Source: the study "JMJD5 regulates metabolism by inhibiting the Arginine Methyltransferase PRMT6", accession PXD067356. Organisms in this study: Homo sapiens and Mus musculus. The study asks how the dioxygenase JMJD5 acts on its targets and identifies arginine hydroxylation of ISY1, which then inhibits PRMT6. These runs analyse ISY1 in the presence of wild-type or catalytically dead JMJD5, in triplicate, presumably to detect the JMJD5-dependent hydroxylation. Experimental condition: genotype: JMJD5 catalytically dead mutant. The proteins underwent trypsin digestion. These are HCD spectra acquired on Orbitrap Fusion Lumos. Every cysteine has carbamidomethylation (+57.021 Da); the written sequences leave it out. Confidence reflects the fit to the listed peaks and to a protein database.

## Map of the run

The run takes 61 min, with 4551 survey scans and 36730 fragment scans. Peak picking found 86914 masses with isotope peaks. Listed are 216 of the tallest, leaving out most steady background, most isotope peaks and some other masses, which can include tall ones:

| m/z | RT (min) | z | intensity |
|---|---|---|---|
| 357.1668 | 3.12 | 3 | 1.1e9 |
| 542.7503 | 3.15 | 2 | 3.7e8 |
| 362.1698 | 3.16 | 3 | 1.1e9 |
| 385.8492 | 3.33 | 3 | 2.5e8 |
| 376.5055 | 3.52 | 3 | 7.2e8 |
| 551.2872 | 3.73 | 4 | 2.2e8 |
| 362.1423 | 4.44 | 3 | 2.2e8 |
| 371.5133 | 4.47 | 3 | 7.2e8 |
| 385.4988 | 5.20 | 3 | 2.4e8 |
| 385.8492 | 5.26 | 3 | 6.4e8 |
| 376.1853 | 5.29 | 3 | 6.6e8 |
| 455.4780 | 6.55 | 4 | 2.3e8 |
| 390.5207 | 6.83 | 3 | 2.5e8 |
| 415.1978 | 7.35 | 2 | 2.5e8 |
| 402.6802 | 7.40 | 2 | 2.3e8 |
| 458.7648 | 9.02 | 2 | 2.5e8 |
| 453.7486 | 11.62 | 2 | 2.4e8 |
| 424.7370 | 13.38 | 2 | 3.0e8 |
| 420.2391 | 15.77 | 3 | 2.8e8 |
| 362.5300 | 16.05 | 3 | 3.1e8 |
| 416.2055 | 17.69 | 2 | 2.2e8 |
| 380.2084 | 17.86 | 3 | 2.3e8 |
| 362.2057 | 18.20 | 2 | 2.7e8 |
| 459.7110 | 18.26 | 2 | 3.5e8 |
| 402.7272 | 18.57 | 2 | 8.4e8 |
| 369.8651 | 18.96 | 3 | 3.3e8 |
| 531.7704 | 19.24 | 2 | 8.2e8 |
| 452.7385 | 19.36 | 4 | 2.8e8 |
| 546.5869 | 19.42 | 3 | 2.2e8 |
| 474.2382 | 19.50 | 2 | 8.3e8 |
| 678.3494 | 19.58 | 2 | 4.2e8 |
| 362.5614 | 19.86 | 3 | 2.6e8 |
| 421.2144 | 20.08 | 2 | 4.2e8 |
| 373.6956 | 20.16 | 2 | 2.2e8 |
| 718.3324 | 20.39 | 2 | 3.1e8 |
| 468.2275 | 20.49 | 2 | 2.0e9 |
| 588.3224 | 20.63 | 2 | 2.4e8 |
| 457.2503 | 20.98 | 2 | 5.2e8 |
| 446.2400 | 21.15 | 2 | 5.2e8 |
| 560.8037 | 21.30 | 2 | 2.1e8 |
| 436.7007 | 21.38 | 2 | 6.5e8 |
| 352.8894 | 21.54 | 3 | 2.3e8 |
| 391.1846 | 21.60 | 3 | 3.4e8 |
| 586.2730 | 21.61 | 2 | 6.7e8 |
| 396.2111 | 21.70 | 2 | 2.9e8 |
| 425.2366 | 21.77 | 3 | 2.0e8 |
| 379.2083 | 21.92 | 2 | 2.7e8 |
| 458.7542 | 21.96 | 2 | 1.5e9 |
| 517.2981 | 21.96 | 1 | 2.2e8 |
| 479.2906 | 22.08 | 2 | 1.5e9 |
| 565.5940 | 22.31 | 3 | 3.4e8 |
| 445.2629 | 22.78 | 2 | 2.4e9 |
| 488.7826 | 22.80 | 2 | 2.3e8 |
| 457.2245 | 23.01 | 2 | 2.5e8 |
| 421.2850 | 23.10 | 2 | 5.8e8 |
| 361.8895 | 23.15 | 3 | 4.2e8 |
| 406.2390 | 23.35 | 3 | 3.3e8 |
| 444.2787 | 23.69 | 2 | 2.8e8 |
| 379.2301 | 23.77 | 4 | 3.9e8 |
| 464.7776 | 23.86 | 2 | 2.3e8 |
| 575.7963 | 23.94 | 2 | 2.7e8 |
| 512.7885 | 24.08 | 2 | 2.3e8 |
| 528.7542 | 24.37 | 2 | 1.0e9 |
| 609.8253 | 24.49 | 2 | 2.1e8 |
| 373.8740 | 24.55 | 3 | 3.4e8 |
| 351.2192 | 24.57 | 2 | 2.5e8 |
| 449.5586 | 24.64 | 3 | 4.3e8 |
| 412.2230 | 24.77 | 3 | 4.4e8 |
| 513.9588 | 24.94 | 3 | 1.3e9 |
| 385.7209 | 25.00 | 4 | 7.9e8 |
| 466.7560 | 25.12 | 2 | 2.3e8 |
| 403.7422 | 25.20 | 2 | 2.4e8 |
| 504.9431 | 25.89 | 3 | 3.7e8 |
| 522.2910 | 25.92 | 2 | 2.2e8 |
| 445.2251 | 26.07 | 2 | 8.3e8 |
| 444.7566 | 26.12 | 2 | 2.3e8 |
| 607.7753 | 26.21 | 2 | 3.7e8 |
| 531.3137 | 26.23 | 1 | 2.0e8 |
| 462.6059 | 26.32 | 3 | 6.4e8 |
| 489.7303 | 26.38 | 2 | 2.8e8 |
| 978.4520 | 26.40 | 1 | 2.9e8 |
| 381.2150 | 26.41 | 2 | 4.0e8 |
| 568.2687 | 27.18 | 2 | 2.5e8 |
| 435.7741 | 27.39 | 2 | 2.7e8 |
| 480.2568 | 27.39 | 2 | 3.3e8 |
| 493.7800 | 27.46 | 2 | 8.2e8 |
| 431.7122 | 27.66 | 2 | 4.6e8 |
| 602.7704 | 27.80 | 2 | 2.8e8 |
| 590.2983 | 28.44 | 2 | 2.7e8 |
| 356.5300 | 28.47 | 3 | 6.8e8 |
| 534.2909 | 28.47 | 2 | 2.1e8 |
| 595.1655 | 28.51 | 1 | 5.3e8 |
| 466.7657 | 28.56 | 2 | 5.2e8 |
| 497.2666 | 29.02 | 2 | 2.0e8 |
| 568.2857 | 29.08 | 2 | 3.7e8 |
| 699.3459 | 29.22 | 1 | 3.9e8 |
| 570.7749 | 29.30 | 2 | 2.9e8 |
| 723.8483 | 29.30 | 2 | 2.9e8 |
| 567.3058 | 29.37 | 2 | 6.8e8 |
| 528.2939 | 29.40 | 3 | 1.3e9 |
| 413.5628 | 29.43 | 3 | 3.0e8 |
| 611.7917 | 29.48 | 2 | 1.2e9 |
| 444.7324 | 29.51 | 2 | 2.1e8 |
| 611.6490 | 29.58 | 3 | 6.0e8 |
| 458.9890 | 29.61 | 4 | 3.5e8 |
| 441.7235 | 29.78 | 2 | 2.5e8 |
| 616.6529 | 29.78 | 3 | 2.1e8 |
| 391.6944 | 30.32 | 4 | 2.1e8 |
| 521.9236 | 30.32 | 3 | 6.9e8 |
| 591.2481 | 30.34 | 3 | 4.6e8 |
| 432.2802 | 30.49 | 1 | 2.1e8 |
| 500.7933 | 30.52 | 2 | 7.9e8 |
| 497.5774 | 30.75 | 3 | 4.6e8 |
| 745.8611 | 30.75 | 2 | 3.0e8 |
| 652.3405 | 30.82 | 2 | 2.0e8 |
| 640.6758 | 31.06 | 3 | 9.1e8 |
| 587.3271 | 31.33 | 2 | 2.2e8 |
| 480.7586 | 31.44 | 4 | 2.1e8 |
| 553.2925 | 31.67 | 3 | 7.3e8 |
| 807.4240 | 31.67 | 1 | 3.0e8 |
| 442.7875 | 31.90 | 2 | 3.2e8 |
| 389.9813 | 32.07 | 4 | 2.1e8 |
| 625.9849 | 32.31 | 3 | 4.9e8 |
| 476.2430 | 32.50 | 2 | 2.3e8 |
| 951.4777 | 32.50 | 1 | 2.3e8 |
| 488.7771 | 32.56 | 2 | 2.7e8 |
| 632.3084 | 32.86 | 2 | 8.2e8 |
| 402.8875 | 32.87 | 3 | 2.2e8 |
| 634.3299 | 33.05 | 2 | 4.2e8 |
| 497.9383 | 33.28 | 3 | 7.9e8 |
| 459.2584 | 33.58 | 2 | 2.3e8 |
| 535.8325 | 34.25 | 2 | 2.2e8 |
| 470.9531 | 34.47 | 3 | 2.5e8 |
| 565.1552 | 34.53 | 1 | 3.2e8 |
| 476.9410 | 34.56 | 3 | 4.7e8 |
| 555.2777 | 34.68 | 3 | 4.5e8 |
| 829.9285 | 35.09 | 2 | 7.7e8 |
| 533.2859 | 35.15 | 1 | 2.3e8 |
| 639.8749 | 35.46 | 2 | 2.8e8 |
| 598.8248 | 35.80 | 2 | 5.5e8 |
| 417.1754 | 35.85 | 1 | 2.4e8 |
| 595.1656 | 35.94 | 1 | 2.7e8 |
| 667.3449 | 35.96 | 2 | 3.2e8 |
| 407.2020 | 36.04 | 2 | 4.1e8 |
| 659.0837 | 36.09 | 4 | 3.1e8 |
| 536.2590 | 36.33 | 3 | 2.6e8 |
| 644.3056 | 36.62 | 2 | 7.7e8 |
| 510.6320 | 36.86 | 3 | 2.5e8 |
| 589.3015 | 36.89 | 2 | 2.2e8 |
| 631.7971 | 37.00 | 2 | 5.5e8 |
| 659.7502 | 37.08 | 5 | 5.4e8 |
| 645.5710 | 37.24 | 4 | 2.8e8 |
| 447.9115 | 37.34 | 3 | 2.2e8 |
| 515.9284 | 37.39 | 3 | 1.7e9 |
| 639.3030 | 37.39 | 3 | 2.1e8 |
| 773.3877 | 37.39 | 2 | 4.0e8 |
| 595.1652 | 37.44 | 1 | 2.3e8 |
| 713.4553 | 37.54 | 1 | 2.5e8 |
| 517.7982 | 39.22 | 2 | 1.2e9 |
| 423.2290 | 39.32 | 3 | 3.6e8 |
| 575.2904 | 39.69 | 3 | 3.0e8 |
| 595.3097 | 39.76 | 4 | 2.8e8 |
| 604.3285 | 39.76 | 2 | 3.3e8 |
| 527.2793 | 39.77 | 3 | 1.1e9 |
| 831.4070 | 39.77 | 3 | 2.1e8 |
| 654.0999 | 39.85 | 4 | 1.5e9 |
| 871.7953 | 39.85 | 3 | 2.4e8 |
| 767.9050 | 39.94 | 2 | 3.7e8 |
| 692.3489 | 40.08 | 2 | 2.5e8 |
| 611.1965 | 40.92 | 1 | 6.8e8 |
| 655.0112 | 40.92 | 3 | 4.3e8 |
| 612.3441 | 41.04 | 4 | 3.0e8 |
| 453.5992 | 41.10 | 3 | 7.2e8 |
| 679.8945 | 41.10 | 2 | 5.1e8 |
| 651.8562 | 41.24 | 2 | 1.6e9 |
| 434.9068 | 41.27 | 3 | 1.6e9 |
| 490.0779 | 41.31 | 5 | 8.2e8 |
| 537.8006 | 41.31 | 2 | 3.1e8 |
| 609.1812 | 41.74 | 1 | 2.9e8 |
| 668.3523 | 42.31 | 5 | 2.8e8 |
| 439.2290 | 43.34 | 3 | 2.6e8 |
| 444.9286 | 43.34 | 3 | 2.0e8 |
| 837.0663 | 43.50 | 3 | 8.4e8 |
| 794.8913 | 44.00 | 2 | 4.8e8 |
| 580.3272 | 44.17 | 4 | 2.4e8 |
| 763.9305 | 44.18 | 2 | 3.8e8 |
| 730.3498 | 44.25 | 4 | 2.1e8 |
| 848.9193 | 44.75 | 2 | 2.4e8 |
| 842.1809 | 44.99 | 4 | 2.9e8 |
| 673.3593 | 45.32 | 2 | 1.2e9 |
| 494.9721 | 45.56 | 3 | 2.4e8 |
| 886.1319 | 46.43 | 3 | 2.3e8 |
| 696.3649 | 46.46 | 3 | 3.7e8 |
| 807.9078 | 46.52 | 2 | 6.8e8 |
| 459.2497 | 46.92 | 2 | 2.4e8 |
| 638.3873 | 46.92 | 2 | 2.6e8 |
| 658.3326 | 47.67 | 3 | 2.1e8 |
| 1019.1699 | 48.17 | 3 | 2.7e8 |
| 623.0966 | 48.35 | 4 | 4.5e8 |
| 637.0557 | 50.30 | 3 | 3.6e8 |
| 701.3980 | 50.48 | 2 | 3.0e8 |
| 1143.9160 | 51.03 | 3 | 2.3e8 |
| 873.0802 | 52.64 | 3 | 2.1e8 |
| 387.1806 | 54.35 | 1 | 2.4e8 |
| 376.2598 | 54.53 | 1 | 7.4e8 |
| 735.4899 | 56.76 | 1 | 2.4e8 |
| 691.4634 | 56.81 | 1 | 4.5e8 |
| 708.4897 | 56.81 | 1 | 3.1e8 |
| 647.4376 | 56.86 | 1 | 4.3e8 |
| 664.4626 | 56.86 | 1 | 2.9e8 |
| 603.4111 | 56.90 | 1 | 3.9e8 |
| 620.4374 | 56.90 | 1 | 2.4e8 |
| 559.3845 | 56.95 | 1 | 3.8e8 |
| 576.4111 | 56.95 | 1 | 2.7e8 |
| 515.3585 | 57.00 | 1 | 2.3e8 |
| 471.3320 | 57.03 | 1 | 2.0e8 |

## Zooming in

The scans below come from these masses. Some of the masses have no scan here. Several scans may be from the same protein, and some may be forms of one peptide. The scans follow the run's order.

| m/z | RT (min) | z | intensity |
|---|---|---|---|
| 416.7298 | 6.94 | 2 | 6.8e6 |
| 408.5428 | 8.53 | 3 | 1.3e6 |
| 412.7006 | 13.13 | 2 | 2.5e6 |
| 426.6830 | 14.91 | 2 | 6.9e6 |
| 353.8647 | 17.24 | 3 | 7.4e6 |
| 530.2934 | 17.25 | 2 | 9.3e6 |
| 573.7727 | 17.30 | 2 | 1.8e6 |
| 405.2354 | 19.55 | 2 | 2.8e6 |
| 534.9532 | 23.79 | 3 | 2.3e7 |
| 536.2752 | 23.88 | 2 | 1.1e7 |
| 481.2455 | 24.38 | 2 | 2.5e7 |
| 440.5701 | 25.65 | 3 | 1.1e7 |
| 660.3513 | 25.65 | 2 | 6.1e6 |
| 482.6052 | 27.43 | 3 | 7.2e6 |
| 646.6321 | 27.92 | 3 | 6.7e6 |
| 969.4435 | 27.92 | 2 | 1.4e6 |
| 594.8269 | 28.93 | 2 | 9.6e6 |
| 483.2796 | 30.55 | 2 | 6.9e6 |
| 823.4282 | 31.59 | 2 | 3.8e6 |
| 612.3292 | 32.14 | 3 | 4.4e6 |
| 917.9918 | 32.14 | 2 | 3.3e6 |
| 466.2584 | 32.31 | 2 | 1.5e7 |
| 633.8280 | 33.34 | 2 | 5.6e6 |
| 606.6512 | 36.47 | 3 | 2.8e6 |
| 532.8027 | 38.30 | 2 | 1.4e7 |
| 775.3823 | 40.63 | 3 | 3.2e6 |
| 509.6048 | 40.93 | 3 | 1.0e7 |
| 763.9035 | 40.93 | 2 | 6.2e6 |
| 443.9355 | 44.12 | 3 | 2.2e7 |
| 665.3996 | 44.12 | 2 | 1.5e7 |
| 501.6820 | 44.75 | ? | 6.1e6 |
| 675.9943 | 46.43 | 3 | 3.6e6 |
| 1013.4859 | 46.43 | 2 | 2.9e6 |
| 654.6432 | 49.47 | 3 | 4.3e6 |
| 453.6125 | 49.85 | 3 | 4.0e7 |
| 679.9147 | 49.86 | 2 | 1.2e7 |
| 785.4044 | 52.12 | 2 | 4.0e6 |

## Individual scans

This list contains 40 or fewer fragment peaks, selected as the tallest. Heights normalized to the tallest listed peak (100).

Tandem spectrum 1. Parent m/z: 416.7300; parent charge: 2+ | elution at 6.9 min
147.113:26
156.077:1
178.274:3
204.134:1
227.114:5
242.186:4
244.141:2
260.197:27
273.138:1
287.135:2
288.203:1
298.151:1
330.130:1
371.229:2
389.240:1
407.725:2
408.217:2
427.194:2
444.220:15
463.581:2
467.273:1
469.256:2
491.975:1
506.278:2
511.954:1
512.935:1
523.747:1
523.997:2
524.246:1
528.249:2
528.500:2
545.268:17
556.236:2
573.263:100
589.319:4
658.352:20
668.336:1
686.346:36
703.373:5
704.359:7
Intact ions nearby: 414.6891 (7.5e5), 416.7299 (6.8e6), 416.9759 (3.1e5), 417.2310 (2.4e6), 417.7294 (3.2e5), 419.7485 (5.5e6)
Fragment ions: y(1) = 147.113 | b(2)-NH3 = 227.114 | y(2)-H2O = 242.186 | b(2) = 244.141 | y(2) = 260.197 | b(5)++ = 287.135 | b(3)-NH3 = 298.151 | internal-AEE = 330.130 | y(3)-H2O = 371.229 | y(3) = 389.240 | precursor-H2O++ = 407.725 | precursor-NH3++ = 408.217 | b(4)-NH3 = 427.194 | b(4) = 444.220 | a(5) = 545.268 | b(5)-NH3 = 556.236 | b(5) = 573.263 | y(5) = 589.319 | a(6) = 658.352 | b(6)-H2O = 668.336 | b(6) = 686.346
Putative peptide: SRAEELK
Match confidence: 95%

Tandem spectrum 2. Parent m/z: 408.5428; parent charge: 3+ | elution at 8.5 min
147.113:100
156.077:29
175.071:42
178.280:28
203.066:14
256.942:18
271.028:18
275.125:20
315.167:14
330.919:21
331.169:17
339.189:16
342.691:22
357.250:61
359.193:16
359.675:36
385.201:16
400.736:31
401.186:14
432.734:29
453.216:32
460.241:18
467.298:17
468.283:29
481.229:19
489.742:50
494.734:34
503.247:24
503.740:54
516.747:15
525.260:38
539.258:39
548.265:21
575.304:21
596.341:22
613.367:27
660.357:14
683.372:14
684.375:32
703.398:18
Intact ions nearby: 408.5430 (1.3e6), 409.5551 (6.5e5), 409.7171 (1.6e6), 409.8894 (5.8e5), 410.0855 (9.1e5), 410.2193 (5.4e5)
Fragment ions: y(1) = 147.113 | b(2)-NH3 = 339.189 | b(6)-NH3++ = 401.186 | b(7)++ = 453.216 | b(8)-H2O++ = 494.734 | y(5)-H2O = 503.247 | b(8)++ = 503.740 | b(9)++ = 539.258
Putative peptide: (carb)-RRPYSDSTAK
Match confidence: 35%

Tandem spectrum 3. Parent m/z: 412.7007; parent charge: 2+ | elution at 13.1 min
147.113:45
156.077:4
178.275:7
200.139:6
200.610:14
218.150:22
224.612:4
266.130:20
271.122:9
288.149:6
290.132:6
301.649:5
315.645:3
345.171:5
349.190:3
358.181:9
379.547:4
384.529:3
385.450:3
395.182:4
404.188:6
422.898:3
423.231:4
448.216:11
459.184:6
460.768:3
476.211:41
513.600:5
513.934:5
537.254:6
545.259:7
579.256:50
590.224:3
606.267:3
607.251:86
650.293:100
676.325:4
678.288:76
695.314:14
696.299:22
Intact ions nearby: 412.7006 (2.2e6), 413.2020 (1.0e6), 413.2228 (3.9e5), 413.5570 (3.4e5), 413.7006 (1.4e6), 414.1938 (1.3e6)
Fragment ions: y(1) = 147.113 | y(2)-H2O = 200.139 | y(2) = 218.150 | b(2)-NH3 = 271.122 | b(2) = 288.149 | b(3) = 345.171 | y(3) = 349.190 | precursor-NH3++ = 404.188 | a(4) = 448.216 | b(4)-NH3 = 459.184 | b(4) = 476.211 | y(5) = 537.254 | a(5) = 579.256 | b(5)-NH3 = 590.224 | b(5) = 607.251 | a(6) = 650.293 | y(6)-NH3 = 676.325 | b(6) = 678.288
Putative peptide: MRGMMAK
Match confidence: 99%

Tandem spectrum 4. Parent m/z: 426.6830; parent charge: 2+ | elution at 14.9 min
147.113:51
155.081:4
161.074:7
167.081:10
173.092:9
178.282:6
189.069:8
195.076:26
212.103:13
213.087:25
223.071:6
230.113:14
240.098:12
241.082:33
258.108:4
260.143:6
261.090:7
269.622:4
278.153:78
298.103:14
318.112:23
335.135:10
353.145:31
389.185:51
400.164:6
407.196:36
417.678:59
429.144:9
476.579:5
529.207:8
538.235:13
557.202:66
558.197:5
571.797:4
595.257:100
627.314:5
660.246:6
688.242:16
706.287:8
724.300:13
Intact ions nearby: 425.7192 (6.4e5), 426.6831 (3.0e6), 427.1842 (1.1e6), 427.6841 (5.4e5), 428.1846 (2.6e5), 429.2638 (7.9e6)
Fragment ions: y(1) = 147.113 | internal-GM-CO = 161.074 | internal-GM = 189.069 | a(2) = 230.113 | b(2)-H2O = 240.098 | b(2)-NH3 = 241.082 | b(2) = 258.108 | y(2)-H2O = 260.143 | internal-ME = 261.090 | y(4)++ = 269.622 | y(2) = 278.153 | b(3)-NH3 = 298.103 | internal-EGM = 318.112 | y(3)-H2O = 389.185 | y(3) = 407.196 | precursor-H2O++ = 417.678 | b(4)-NH3 = 429.144 | y(4) = 538.235 | b(5)-H2O = 557.202 | y(5) = 595.257 | b(6)-H2O = 688.242 | y(6)-H2O = 706.287 | y(6) = 724.300
Putative peptide: QEGMEMK
Match confidence: 99%

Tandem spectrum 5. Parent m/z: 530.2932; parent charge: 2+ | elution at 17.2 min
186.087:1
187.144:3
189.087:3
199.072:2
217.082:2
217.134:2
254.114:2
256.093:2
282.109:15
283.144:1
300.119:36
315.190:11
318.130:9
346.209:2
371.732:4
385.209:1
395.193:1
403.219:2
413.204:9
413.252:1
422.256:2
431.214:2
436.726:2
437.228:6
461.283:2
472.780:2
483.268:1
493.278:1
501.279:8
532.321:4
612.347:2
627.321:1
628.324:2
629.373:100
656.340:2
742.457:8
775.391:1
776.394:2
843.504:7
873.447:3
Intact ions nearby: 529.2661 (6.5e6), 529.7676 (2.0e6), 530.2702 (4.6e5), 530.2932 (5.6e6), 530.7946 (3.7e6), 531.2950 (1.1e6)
Fragment ions: a(2) = 189.087 | b(2)-H2O = 199.072 | b(2) = 217.082 | b(3)-H2O = 300.119 | y(6)++ = 315.190 | b(3) = 318.130 | y(7)++ = 371.732 | a(4) = 403.219 | b(4)-H2O = 413.204 | y(8)-H2O++ = 413.252 | y(8)++ = 422.256 | b(4) = 431.214 | y(4) = 461.283 | y(9)++ = 472.780 | internal-PASAR = 483.268 | y(5) = 532.321 | y(6)-NH3 = 612.347 | y(6) = 629.373 | y(7) = 742.457 | y(8) = 843.504
Putative peptide: DTTLPASARK
Match confidence: 99%

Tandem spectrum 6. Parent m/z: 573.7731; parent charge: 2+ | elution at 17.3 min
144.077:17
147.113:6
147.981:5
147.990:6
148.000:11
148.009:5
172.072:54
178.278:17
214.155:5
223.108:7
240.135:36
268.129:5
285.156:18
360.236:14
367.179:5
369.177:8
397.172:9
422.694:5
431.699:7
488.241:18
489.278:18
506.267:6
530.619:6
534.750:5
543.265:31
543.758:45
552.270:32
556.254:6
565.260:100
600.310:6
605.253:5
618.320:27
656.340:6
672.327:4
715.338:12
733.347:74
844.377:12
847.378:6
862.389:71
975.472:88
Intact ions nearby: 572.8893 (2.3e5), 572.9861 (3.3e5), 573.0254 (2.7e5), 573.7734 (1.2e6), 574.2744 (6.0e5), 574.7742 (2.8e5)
Fragment ions: a(1) = 144.077 | y(1) = 147.113 | b(1) = 172.072 | b(2)-NH3 = 268.129 | b(2) = 285.156 | y(3) = 360.236 | y(6)++ = 367.179 | b(3)-NH3 = 397.172 | y(7)-H2O++ = 422.694 | y(7)++ = 431.699 | y(8)++ = 488.241 | y(4) = 489.278 | precursor-NH3++ = 565.260 | y(5)-H2O = 600.310 | y(5) = 618.320 | y(6)-H2O = 715.338 | y(6) = 733.347 | y(7)-H2O = 844.377 | y(7) = 862.389 | y(8) = 975.472
Putative peptide: (carb)-QLEDEEGRK
Match confidence: 85%

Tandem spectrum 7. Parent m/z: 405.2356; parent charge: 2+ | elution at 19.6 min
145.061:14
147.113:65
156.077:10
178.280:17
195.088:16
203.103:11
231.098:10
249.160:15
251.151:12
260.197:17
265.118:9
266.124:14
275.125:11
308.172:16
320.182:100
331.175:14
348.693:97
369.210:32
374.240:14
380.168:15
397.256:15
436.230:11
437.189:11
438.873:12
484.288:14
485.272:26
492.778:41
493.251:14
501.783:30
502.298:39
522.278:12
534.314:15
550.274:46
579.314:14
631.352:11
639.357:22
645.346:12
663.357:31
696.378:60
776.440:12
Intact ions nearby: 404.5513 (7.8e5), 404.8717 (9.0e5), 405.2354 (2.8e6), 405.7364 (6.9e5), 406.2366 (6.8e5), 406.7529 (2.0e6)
Fragment ions: y(1) = 147.113 | internal-GH = 195.088 | y(2) = 260.197 | internal-HQ = 266.124 | b(3) = 308.172 | y(5)++ = 320.182 | y(6)++ = 348.693 | y(3) = 374.240 | internal-HQN = 380.168 | b(4) = 436.230 | internal-GHQN = 437.189 | y(4)-H2O = 484.288 | y(4)-NH3 = 485.272 | internal-HQNL = 493.251 | y(4) = 502.298 | a(5) = 522.278 | b(5) = 550.274 | y(5) = 639.357 | b(6)-H2O = 645.346 | b(6) = 663.357 | y(6) = 696.378
Putative peptide: LGHQNLK
Match confidence: 99%

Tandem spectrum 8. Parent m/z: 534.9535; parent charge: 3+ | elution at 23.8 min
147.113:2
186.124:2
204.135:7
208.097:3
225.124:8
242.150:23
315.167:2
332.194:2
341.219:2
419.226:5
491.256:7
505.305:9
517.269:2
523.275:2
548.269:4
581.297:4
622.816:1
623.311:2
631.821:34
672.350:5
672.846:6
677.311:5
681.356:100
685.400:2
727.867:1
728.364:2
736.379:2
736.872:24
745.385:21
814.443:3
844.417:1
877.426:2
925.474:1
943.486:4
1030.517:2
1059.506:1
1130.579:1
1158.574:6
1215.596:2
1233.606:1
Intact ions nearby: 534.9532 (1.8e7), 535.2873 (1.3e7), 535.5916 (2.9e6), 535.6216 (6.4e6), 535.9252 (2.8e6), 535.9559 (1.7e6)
Fragment ions: y(1) = 147.113 | y(2)-H2O = 186.124 | y(2) = 204.135 | b(2)-NH3 = 225.124 | b(2) = 242.150 | y(3)-NH3 = 315.167 | y(3) = 332.194 | b(3) = 341.219 | y(4) = 419.226 | y(9)++ = 517.269 | y(5) = 548.269 | y(10)++ = 581.297 | y(11)-H2O++ = 622.816 | y(11)-NH3++ = 623.311 | y(11)++ = 631.821 | y(12)-H2O++ = 672.350 | y(12)-NH3++ = 672.846 | y(6) = 677.311 | y(12)++ = 681.356 | y(13)-H2O++ = 736.379 | y(13)-NH3++ = 736.872 | y(13)++ = 745.385 | y(8) = 877.426
Putative peptide: LQVTQRSLEESQGK
Match confidence: 99%

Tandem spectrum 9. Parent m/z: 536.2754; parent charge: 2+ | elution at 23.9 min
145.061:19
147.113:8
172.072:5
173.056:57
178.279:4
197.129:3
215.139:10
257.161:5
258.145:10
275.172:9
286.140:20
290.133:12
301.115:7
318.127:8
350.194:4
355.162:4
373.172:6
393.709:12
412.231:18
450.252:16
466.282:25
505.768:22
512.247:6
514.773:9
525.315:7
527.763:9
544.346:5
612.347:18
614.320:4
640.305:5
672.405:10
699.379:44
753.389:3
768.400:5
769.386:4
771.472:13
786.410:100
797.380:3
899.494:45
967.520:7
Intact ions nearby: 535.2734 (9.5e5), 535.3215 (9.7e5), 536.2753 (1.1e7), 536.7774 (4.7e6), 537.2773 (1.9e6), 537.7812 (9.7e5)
Fragment ions: a(1) = 145.061 | y(1) = 147.113 | b(1) = 173.056 | y(2)-H2O = 257.161 | a(2) = 258.145 | y(2) = 275.172 | b(2) = 286.140 | y(6)++ = 350.194 | b(3)-H2O = 355.162 | b(3) = 373.172 | y(7)++ = 393.709 | y(3) = 412.231 | y(8)++ = 450.252 | y(4) = 525.315 | precursor-NH3++ = 527.763 | y(5) = 612.347 | y(6) = 699.379 | y(7)-H2O = 768.400 | y(7)-NH3 = 769.386 | y(7) = 786.410 | b(7) = 797.380 | y(8) = 899.494
Putative peptide: (carb)-ELSSSLHQK
Match confidence: 90%

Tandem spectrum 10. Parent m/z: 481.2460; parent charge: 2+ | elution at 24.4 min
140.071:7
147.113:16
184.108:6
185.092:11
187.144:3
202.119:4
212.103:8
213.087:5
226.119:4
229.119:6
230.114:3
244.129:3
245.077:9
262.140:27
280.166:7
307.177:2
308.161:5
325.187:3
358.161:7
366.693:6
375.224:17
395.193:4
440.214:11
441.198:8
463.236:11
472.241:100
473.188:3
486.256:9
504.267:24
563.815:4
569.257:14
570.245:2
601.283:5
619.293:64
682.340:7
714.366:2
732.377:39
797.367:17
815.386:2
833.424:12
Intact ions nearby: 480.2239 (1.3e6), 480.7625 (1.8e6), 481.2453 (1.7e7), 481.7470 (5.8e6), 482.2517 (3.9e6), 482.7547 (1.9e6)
Fragment ions: y(1) = 147.113 | a(2) = 202.119 | b(2)-H2O = 212.103 | b(2)-NH3 = 213.087 | internal-LD = 229.119 | b(2) = 230.114 | y(2)-H2O = 244.129 | internal-DE = 245.077 | y(2) = 262.140 | b(3)-H2O = 325.187 | internal-LDE = 358.161 | y(6)++ = 366.693 | y(3) = 375.224 | b(4)-H2O = 440.214 | b(4)-NH3 = 441.198 | precursor-H2O++ = 472.241 | internal-DELD = 473.188 | y(4)-H2O = 486.256 | y(4) = 504.267 | b(5)-H2O = 569.257 | b(5)-NH3 = 570.245 | y(5)-H2O = 601.283 | y(5) = 619.293 | b(6)-H2O = 682.340 | y(6)-H2O = 714.366 | y(6) = 732.377 | b(7)-H2O = 797.367 | b(7) = 815.386 | y(7) = 833.424
Putative peptide: QTLDELDK
Match confidence: 99%

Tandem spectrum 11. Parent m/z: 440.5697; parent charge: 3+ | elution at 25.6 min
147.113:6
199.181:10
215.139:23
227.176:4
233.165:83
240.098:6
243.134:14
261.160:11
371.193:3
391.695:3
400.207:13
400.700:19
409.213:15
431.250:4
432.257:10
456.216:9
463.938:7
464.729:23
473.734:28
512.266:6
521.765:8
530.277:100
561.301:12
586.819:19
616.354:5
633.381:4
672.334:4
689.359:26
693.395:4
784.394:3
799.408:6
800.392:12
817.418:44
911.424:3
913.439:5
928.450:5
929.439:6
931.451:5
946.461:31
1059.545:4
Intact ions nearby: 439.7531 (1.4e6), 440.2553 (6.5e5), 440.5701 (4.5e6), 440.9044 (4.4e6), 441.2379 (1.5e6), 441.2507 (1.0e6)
Fragment ions: y(1) = 147.113 | internal-IL-CO = 199.181 | internal-LE-CO = 215.139 | internal-IL = 227.176 | a(2) = 233.165 | internal-LE = 243.134 | b(2) = 261.160 | internal-LEQ = 371.193 | y(6)-H2O++ = 400.207 | y(6)-NH3++ = 400.700 | y(6)++ = 409.213 | y(3) = 432.257 | y(7)-H2O++ = 464.729 | y(7)++ = 473.734 | y(8)-NH3++ = 521.765 | y(8)++ = 530.277 | y(4) = 561.301 | y(9)++ = 586.819 | y(5)-NH3 = 672.334 | y(5) = 689.359 | y(6)-H2O = 799.408 | y(6)-NH3 = 800.392 | y(6) = 817.418 | y(7)-H2O = 928.450 | y(7)-NH3 = 929.439 | y(7) = 946.461 | y(8) = 1059.545
Putative peptide: FILEQQEREK
Match confidence: 99%

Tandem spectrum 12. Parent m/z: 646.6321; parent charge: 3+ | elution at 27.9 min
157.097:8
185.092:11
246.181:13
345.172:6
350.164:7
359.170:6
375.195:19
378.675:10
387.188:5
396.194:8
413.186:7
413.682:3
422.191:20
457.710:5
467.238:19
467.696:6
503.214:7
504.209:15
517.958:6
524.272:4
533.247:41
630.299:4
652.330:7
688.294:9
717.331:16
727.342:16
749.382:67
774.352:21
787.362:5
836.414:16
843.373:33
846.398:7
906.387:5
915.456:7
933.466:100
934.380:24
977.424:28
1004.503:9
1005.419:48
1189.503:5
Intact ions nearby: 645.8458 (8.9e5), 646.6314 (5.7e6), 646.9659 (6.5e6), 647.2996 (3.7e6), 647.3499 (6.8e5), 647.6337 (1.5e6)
Fragment ions: internal-PS-CO = 157.097 | internal-PS = 185.092 | y(2) = 246.181 | b(6)-H2O++ = 350.164 | b(6)++ = 359.170 | y(7)++ = 375.195 | b(7)-H2O++ = 378.675 | y(9)++ = 467.238 | b(8)++ = 467.696 | b(9)++ = 503.214 | internal-PGAYD = 504.209 | y(4) = 524.272 | b(4) = 533.247 | b(5) = 630.299 | y(6) = 652.330 | b(6) = 717.331 | y(7) = 749.382 | b(7) = 774.352 | y(8) = 836.414 | a(8) = 906.387 | y(9)-H2O = 915.456 | y(9) = 933.466 | b(8) = 934.380 | a(9) = 977.424 | y(10) = 1004.503 | b(9) = 1005.419 | b(11) = 1189.503
Putative peptide: RFNDPSGCAPSPGAYDVK
Match confidence: 99%

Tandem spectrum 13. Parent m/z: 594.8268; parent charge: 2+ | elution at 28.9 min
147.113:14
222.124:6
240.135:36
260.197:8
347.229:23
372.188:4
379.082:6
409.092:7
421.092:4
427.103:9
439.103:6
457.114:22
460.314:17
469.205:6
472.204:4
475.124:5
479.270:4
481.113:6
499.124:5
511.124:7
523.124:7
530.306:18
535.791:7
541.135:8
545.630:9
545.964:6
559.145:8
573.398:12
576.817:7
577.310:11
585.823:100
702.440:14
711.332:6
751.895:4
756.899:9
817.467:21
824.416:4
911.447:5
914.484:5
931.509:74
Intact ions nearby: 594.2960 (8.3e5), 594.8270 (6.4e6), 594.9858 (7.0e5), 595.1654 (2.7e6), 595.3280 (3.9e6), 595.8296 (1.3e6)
Fragment ions: y(1) = 147.113 | b(2)-H2O = 240.135 | y(2) = 260.197 | y(3) = 347.229 | b(3) = 372.188 | y(4) = 460.314 | b(4)-H2O = 469.205 | internal-NDEI = 472.204 | y(9)++ = 530.306 | y(5) = 573.398 | precursor-H2O++ = 585.823 | y(6) = 702.440 | b(6)-H2O = 711.332 | y(7) = 817.467 | b(7)-H2O = 824.416 | b(8)-H2O = 911.447 | y(8)-NH3 = 914.484 | y(8) = 931.509
Putative peptide: EKNDEILSLK
Match confidence: 99%

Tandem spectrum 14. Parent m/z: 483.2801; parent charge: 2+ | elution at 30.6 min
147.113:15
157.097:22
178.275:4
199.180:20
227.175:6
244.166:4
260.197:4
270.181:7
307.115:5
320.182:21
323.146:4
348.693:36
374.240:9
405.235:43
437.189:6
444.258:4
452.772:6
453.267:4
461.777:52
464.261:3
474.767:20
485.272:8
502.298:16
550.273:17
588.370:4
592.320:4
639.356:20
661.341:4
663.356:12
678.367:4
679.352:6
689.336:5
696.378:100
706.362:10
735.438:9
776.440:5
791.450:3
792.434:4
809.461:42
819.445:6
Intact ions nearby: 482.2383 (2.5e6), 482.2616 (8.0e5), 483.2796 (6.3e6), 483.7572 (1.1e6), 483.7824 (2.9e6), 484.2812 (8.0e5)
Relative to scan 7, this peptide measures about 156.09 Da heavier. Shared peaks include scan 7's y(1), y(2), y(3), y(4), y(5), y(5)++, y(6) and y(6)++. Moved by the same mass: scan 7's b(3) to 464.261 (b(4) here), b(4) to 592.320 (b(5) here), b(5) to 706.362 (b(6) here), b(6) to 819.445 (b(7) here).
Fragment ions: y(1) = 147.113 | b(1) = 157.097 | y(2) = 260.197 | b(2) = 270.181 | y(5)++ = 320.182 | internal-GHQ = 323.146 | y(6)++ = 348.693 | y(3) = 374.240 | y(7)++ = 405.235 | internal-GHQN = 437.189 | b(4) = 464.261 | precursor-NH3++ = 474.767 | y(4)-NH3 = 485.272 | y(4) = 502.298 | b(5) = 592.320 | y(5) = 639.356 | a(6) = 678.367 | y(6)-NH3 = 679.352 | b(6)-NH3 = 689.336 | y(6) = 696.378 | b(6) = 706.362 | a(7) = 791.450 | y(7)-NH3 = 792.434 | y(7) = 809.461 | b(7) = 819.445
Putative peptide: (carb)-LLGHQNLK
Match confidence: 85%

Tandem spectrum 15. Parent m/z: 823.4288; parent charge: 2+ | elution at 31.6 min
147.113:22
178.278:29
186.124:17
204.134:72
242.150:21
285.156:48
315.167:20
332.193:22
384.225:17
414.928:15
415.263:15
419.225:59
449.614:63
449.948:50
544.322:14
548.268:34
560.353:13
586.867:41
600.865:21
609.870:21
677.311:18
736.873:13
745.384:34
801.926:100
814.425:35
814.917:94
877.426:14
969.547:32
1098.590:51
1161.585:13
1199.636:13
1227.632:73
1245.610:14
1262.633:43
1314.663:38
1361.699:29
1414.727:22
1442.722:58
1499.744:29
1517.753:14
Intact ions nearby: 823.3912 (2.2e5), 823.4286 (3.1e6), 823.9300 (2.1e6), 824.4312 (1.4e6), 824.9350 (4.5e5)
Against scan 8, the neutral mass is about 43.00 Da heavier. Recurring here: scan 8's y(1), y(2), y(3), y(4), y(5), y(6), y(8) and y(13)++. Moved by the same mass: that scan's b(2) to 285.156, b(3) to 384.225.
Fragment ions: y(1) = 147.113 | y(2)-H2O = 186.124 | y(2) = 204.134 | b(2) = 285.156 | y(3)-NH3 = 315.167 | y(3) = 332.193 | b(3) = 384.225 | y(4) = 419.225 | y(5) = 548.268 | y(6) = 677.311 | y(13)-NH3++ = 736.873 | y(13)++ = 745.384 | precursor-H2O++ = 814.425 | precursor-NH3++ = 814.917 | y(8) = 877.426 | b(8) = 969.547 | b(9) = 1098.590 | y(10) = 1161.585 | a(10) = 1199.636 | b(10) = 1227.632 | y(11)-NH3 = 1245.610 | y(11) = 1262.633 | b(11) = 1314.663 | y(12) = 1361.699 | a(12) = 1414.727 | b(12) = 1442.722 | b(13) = 1499.744
Putative peptide: (carb)-LQVTQRSLEESQGK
Match confidence: 90%

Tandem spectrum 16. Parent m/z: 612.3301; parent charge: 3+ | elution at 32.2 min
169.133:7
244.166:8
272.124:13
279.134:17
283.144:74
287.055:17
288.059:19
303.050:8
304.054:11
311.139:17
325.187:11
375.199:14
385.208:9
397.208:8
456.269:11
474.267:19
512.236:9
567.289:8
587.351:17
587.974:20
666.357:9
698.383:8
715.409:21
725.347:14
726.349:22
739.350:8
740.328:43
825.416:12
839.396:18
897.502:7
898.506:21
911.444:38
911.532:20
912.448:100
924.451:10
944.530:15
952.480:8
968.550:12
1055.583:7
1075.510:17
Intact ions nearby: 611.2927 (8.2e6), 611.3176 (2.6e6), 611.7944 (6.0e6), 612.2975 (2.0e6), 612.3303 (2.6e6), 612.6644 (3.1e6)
Fragment ions: internal-PVQ = 325.187 | y(3) = 375.199 | y(8)++ = 456.269 | y(4) = 474.267 | b(7) = 567.289 | y(5) = 587.351 | b(8) = 666.357 | y(6)-NH3 = 698.383 | y(6) = 715.409 | y(8) = 911.532 | b(11) = 924.451 | y(9) = 968.550 | y(10) = 1055.583
Putative peptide: QAVGPGGVNSGPVQIVNNK
Match confidence: 99%
Probably co-isolated: FYSVNVDYSK [z=2] - b(2) = 311.139 | y(3) = 397.208 | y(4) = 512.236 | y(6) = 725.347 | y(8) = 911.444

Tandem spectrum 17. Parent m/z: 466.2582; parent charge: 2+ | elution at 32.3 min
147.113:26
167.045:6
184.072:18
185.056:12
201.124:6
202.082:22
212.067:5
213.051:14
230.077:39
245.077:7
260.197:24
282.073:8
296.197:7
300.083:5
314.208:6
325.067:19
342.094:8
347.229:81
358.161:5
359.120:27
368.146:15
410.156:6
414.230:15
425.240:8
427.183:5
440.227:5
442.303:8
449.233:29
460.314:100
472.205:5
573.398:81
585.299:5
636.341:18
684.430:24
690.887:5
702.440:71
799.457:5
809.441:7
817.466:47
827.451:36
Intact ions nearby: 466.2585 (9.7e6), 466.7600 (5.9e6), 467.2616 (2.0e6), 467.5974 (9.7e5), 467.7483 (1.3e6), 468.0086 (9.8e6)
Relative to scan 13, the neutral mass is about 257.14 Da lighter. The peaks in common include that scan's y(1), y(2), y(3), y(4), y(5), y(6) and y(7).
Fragment ions: y(1) = 147.113 | internal-LS = 201.124 | a(2) = 202.082 | b(2)-H2O = 212.067 | b(2)-NH3 = 213.051 | b(2) = 230.077 | internal-DE = 245.077 | y(2) = 260.197 | internal-ILS-H2O = 296.197 | internal-ILS = 314.208 | b(3)-NH3 = 342.094 | y(3) = 347.229 | internal-DEI = 358.161 | b(3) = 359.120 | y(4)-H2O = 442.303 | y(4) = 460.314 | b(4) = 472.205 | y(5) = 573.398 | y(6)-H2O = 684.430 | y(6) = 702.440 | y(7)-H2O = 799.457 | y(7) = 817.466
Putative peptide: NDEILSLK
Match confidence: 99%

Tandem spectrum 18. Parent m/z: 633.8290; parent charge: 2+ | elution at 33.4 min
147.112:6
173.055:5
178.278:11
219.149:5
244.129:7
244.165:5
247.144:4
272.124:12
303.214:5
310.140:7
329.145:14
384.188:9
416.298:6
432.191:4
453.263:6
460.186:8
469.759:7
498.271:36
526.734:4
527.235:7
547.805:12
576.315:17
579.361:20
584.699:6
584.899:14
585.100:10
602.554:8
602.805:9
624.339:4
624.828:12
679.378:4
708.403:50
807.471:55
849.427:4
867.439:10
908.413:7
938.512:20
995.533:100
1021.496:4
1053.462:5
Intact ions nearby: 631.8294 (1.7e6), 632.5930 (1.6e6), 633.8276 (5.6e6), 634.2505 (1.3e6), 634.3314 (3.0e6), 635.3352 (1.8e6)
Fragment ions: y(1) = 147.112 | b(2) = 173.055 | a(3) = 244.129 | b(3) = 272.124 | y(2) = 303.214 | b(4) = 329.145 | y(3) = 416.298 | a(5) = 432.191 | b(5) = 460.186 | y(7)++ = 469.759 | y(8)++ = 498.271 | y(9)++ = 547.805 | y(10)++ = 576.315 | y(4) = 579.361 | precursor-H2O++ = 624.828 | y(5) = 708.403 | y(6) = 807.471 | y(7) = 938.512 | y(8) = 995.533
Putative peptide: DGVGMVEYLRK
Match confidence: 99%

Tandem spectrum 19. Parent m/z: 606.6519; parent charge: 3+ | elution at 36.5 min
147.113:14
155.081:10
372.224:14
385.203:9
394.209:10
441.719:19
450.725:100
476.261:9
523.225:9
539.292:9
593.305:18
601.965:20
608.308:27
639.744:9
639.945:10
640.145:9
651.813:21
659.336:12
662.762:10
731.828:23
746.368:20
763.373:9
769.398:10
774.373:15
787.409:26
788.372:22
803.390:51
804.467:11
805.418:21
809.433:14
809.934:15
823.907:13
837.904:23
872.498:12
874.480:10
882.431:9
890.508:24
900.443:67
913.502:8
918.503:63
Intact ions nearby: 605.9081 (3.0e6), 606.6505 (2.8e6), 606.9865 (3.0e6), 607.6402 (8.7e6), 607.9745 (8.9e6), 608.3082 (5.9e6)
Fragment ions: y(1) = 147.113 | internal-PG = 155.081 | y(4) = 372.224 | b(7)-H2O++ = 394.209 | y(10)-H2O++ = 441.719 | y(10)++ = 450.725 | b(5)-H2O = 539.292 | y(7) = 659.336 | y(8) = 746.368 | b(7)-H2O = 787.409 | y(9) = 803.390 | b(7) = 805.418 | y(16)++ = 809.433 | y(16)++ M+1 = 809.934 | y(10)-H2O = 882.431 | a(8) = 890.508 | y(10) = 900.443 | b(8) = 918.503
Putative peptide: EASLRFTLPGSGTEGPAK
Match confidence: 90%

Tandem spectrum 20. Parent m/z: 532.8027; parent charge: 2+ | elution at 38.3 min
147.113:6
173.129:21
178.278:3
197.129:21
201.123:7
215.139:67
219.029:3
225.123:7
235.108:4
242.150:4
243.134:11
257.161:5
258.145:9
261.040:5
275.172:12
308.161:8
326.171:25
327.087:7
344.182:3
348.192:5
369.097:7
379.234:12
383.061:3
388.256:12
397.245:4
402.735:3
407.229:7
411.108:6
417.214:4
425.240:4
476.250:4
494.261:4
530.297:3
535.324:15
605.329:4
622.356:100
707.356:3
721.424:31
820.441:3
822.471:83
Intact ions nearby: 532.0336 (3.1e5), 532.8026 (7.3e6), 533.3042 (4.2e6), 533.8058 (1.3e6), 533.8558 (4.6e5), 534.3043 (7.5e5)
Fragment ions: y(1) = 147.113 | internal-TV-CO = 173.129 | internal-TV = 201.123 | a(2) = 215.139 | b(2)-H2O = 225.123 | internal-SF = 235.108 | internal-LQ = 242.150 | b(2) = 243.134 | y(2)-H2O = 257.161 | y(2)-NH3 = 258.145 | y(2) = 275.172 | b(3)-H2O = 326.171 | b(3) = 344.182 | internal-SFL = 348.192 | y(3) = 388.256 | y(7)-H2O++ = 402.735 | b(4)-H2O = 425.240 | internal-SFLQ = 476.250 | y(4) = 535.324 | y(5)-NH3 = 605.329 | y(5) = 622.356 | y(6) = 721.424 | y(7) = 822.471
Putative peptide: EITVSFLQK
Match confidence: 99%

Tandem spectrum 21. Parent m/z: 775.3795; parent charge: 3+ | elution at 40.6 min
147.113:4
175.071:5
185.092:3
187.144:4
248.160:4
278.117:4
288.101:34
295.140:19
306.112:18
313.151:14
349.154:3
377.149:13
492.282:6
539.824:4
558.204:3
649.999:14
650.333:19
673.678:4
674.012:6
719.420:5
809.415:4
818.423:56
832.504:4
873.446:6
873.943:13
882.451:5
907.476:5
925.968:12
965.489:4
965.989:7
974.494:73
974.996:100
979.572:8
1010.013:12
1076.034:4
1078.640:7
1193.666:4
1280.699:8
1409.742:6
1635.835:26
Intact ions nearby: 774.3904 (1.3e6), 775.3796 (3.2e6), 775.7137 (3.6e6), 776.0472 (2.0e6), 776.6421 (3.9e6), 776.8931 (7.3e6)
Fragment ions: y(1) = 147.113 | b(2) = 175.071 | internal-PS = 185.092 | y(2) = 248.160 | a(3) = 278.117 | b(3)-H2O = 288.101 | internal-PSQ-H2O = 295.140 | b(3) = 306.112 | internal-PSQ = 313.151 | a(4) = 349.154 | b(4) = 377.149 | y(4) = 492.282 | y(9)++ = 539.824 | internal-PEESD = 558.204 | y(18)+++ = 673.678 | y(18)+++ M+1 = 674.012 | y(6) = 719.420 | y(14)-H2O++ = 809.415 | y(14)++ = 818.423 | y(7) = 832.504 | y(15)-H2O++ = 873.446 | y(15)-NH3++ = 873.943 | y(15)++ = 882.451 | y(16)++ = 925.968 | y(17)-H2O++ = 965.489 | y(17)-NH3++ = 965.989 | y(17)++ = 974.494 | y(17)++ M+1 = 974.996 | y(8) = 979.572 | y(18)++ = 1010.013 | y(9) = 1078.640 | y(10) = 1193.666 | y(11) = 1280.699 | y(12) = 1409.742 | y(14) = 1635.835
Putative peptide: SSMAPSQPEESDVFLRAPFTK
Match confidence: 99%

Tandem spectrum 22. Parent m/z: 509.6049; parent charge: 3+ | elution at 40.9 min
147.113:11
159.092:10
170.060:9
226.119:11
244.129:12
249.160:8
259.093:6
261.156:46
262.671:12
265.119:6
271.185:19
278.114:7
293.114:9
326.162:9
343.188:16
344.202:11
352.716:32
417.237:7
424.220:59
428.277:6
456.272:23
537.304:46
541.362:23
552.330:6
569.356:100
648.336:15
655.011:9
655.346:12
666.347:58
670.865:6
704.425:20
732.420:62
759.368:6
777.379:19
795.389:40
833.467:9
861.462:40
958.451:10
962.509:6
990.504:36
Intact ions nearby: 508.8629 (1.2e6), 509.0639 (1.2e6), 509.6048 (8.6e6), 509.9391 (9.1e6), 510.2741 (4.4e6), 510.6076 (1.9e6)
Fragment ions: y(1) = 147.113 | imm(W) = 159.092 | y(2)-NH3 = 244.129 | internal-EE = 259.093 | y(2) = 261.156 | internal-YE-CO = 265.119 | internal-YN = 278.114 | internal-YE = 293.114 | b(2)-NH3 = 326.162 | b(2) = 343.188 | y(3) = 424.220 | a(3) = 428.277 | b(3) = 456.272 | y(4) = 537.304 | a(4) = 541.362 | b(4)-NH3 = 552.330 | b(4) = 569.356 | y(5)-H2O = 648.336 | y(5) = 666.347 | y(10)++ = 670.865 | a(5) = 704.425 | b(5) = 732.420 | y(6)-H2O = 777.379 | y(6) = 795.389 | a(6) = 833.467 | b(6) = 861.462 | y(7) = 958.451 | a(7) = 962.509 | b(7) = 990.504
Putative peptide: WRLLYEELYNK
Match confidence: 99%

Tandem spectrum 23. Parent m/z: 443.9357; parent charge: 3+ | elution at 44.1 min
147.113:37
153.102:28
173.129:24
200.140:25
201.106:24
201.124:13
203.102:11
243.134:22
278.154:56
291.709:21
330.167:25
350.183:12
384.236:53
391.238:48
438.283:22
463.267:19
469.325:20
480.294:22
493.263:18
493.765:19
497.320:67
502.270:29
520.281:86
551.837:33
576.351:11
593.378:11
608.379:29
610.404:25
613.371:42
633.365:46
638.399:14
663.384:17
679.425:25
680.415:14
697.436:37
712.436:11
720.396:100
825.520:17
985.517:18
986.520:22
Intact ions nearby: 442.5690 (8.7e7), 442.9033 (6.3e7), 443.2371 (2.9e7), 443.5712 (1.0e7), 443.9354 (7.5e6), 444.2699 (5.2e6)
Fragment ions: y(1) = 147.113 | internal-LS-CO = 173.129 | a(2) = 200.140 | internal-LS = 201.124 | internal-LE = 243.134 | y(2) = 278.154 | internal-SLE = 330.167 | b(3) = 384.236 | y(3) = 391.238 | a(4) = 469.325 | b(4)-NH3 = 480.294 | b(4) = 497.320 | y(4)-H2O = 502.270 | y(4) = 520.281 | y(9)++ = 551.837 | b(5)-NH3 = 593.378 | y(10)++ = 608.379 | b(5) = 610.404 | y(5) = 633.365 | b(6)-H2O = 679.425 | b(6)-NH3 = 680.415 | b(6) = 697.436 | y(6) = 720.396
Putative peptide: NLRILSLELMK
Match confidence: 99%

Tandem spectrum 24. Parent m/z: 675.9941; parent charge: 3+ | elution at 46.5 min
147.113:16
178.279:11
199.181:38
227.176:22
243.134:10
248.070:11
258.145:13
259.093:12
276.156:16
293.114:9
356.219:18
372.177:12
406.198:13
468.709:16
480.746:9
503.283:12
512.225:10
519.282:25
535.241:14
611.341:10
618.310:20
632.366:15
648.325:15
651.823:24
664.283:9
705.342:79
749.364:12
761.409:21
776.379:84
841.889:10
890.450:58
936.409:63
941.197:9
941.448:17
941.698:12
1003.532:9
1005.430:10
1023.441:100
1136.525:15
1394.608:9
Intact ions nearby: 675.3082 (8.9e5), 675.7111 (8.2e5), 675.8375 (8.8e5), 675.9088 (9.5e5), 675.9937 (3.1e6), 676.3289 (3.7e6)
Fragment ions: y(1) = 147.113 | a(2) = 199.181 | b(2) = 227.176 | internal-LE = 243.134 | internal-SC = 248.070 | y(2)-H2O = 258.145 | internal-EE = 259.093 | y(2) = 276.156 | internal-EY = 293.114 | b(3) = 356.219 | internal-IEE = 372.177 | internal-LEY = 406.198 | y(8)++ = 468.709 | y(4) = 503.283 | y(9)++ = 512.225 | b(4) = 519.282 | internal-EYIE = 535.241 | y(5) = 618.310 | b(5) = 632.366 | y(6) = 705.342 | b(6) = 761.409 | y(7) = 776.379 | b(7) = 890.450 | y(8) = 936.409 | b(8) = 1003.532 | y(9)-H2O = 1005.430 | y(9) = 1023.441 | y(10) = 1136.525 | y(12) = 1394.608
Putative peptide: LLEYIEEISCASDQVEK
Match confidence: 99%

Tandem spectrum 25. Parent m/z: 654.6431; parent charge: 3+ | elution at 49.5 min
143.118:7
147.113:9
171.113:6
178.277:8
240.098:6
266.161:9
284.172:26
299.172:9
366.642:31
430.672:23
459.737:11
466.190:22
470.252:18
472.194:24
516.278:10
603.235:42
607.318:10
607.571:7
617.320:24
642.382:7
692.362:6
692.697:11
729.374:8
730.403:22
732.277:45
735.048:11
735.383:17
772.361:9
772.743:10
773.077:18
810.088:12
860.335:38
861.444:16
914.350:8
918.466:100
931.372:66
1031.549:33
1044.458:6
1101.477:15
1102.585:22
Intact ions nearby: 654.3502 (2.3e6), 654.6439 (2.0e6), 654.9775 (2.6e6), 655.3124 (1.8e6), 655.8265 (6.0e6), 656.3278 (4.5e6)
Fragment ions: internal-LG-CO = 143.118 | y(1) = 147.113 | internal-LG = 171.113 | y(2)-H2O = 266.161 | y(2) = 284.172 | b(6)++ = 366.642 | b(7)++ = 430.672 | y(7)++ = 459.737 | b(8)++ = 466.190 | y(3) = 470.252 | b(4) = 472.194 | y(8)++ = 516.278 | b(5) = 603.235 | y(10)-NH3++ = 607.318 | y(4) = 617.320 | y(5) = 730.403 | b(6) = 732.277 | b(7) = 860.335 | y(6) = 861.444 | b(8)-NH3 = 914.350 | y(7) = 918.466 | b(8) = 931.372 | y(8) = 1031.549 | b(9) = 1044.458 | b(10) = 1101.477 | y(9) = 1102.585
Putative peptide: HGYNMEQALGMLFWHK
Match confidence: 99%

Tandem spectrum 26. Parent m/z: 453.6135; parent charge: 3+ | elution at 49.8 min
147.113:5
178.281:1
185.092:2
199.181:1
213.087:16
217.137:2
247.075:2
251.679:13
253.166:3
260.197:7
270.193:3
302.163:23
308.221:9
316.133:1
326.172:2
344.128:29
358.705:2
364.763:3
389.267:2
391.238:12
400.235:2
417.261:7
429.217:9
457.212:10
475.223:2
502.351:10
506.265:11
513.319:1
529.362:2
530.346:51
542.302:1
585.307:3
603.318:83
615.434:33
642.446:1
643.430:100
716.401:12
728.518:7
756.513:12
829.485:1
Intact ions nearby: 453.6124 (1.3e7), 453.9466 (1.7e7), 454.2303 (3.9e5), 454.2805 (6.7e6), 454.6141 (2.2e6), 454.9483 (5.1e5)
Fragment ions: y(1) = 147.113 | internal-PD-CO = 185.092 | internal-PD = 213.087 | internal-DM = 247.075 | b(2)-NH3 = 253.166 | y(2) = 260.197 | b(2) = 270.193 | y(5)++ = 302.163 | internal-LPD = 326.172 | internal-PDM = 344.128 | y(6)++ = 358.705 | a(3) = 389.267 | y(3) = 391.238 | b(3)-NH3 = 400.235 | b(3) = 417.261 | internal-LPDM = 457.212 | a(4) = 502.351 | y(4) = 506.265 | b(4)-NH3 = 513.319 | b(4) = 530.346 | y(5)-H2O = 585.307 | y(5) = 603.318 | a(5) = 615.434 | b(5) = 643.430 | y(6) = 716.401 | a(6) = 728.518 | b(6) = 756.513 | y(7) = 829.485
Putative peptide: IRFLILPDMLK
Match confidence: 99%

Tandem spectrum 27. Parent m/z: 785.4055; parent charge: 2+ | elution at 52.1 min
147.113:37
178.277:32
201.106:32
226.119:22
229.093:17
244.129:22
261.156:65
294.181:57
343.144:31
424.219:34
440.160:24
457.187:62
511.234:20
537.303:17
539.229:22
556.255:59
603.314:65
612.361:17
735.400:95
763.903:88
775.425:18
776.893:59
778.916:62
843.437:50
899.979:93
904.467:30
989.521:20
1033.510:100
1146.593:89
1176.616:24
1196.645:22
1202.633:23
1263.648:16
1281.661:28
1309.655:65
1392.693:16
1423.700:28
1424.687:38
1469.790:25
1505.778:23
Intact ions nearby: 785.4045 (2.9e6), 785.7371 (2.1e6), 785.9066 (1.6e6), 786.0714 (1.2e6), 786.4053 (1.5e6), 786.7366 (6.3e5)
Fragment ions: y(1) = 147.113 | y(2)-NH3 = 244.129 | y(2) = 261.156 | y(3) = 424.219 | y(4) = 537.303 | b(4) = 612.361 | b(5) = 775.425 | precursor-NH3++ = 776.893 | b(6) = 904.467 | b(7) = 1033.510 | b(8) = 1146.593 | a(9) = 1281.661 | b(9) = 1309.655 | b(10) = 1423.700
Putative peptide: (carb)-WRLLYEELYNK
Match confidence: 50%

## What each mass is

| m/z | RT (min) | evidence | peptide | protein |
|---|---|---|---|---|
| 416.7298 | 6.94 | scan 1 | SRAEELK | HMMR (or a close relative) |
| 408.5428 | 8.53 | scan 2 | (carb)-RRPYSDSTAK (only a guess) | PTOV1, if the peptide is right |
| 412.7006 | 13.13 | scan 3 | MRGMMAK | HMMR |
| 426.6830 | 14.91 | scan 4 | QEGMEMK | HMMR |
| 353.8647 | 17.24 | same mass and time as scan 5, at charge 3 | DTTLPASARK | HMMR |
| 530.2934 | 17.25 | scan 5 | DTTLPASARK | HMMR |
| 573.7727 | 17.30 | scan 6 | (carb)-QLEDEEGRK | HMMR |
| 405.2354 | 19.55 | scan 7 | LGHQNLK | HMMR |
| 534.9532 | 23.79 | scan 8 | LQVTQRSLEESQGK | HMMR |
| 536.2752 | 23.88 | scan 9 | (carb)-ELSSSLHQK | HMMR |
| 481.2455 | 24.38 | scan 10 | QTLDELDK | HMMR |
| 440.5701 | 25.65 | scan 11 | FILEQQEREK | HMMR |
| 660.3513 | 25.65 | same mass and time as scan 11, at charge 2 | FILEQQEREK | HMMR |
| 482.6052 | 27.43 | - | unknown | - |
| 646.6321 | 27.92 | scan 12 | RFNDPSGCAPSPGAYDVK | HMMR |
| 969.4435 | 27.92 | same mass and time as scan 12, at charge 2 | RFNDPSGCAPSPGAYDVK | HMMR |
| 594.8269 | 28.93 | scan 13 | EKNDEILSLK | HMMR |
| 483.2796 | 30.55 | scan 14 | (carb)-LLGHQNLK | HMMR |
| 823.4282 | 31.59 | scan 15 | (carb)-LQVTQRSLEESQGK | HMMR |
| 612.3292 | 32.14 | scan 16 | QAVGPGGVNSGPVQIVNNK | PTOV1 |
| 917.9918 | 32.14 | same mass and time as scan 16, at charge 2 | QAVGPGGVNSGPVQIVNNK | PTOV1 |
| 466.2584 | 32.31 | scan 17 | NDEILSLK | HMMR |
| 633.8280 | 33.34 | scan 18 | DGVGMVEYLRK | SRSF9 |
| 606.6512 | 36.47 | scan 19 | EASLRFTLPGSGTEGPAK | ROGDI |
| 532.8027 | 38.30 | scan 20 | EITVSFLQK | HMMR |
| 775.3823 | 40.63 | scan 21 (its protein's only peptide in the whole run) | SSMAPSQPEESDVFLRAPFTK | Uncharacterized protein FLJ45252 (Q6ZSR9) (rests on one peptide) |
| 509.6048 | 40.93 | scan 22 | WRLLYEELYNK | HMMR |
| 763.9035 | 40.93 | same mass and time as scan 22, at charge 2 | WRLLYEELYNK | HMMR |
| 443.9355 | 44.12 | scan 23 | NLRILSLELMK | HMMR |
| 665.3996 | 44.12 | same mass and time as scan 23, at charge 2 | NLRILSLELMK | HMMR |
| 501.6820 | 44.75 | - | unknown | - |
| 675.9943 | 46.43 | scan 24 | LLEYIEEISCASDQVEK | HMMR |
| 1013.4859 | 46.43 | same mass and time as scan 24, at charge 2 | LLEYIEEISCASDQVEK | HMMR |
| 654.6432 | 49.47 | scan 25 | HGYNMEQALGMLFWHK | RCOR1 |
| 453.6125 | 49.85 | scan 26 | IRFLILPDMLK | SNRPD3 |
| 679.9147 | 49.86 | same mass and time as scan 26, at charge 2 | IRFLILPDMLK | SNRPD3 |
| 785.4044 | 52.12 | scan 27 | (carb)-WRLLYEELYNK (only a guess) | HMMR, if the peptide is right |

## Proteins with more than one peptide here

- Scans 1, 3, 4, 5, 6, 7, 8, 9, 10, 11, 12, 13, 14, 15, 17, 20, 22, 23 and 24: 18 peptides of Hyaluronan mediated motility receptor (HMMR, O75330). These scans cover residues 10-27, 59-68, 162-172, 181-208, 233-249, 263-272, 325-334, 351-359, 380-387, 408-414, 528-536, 554-562, 579-589 and 628-635 of its 724 residues. 1 of the peptides could also come from a close relative. Scan 27 may belong here too.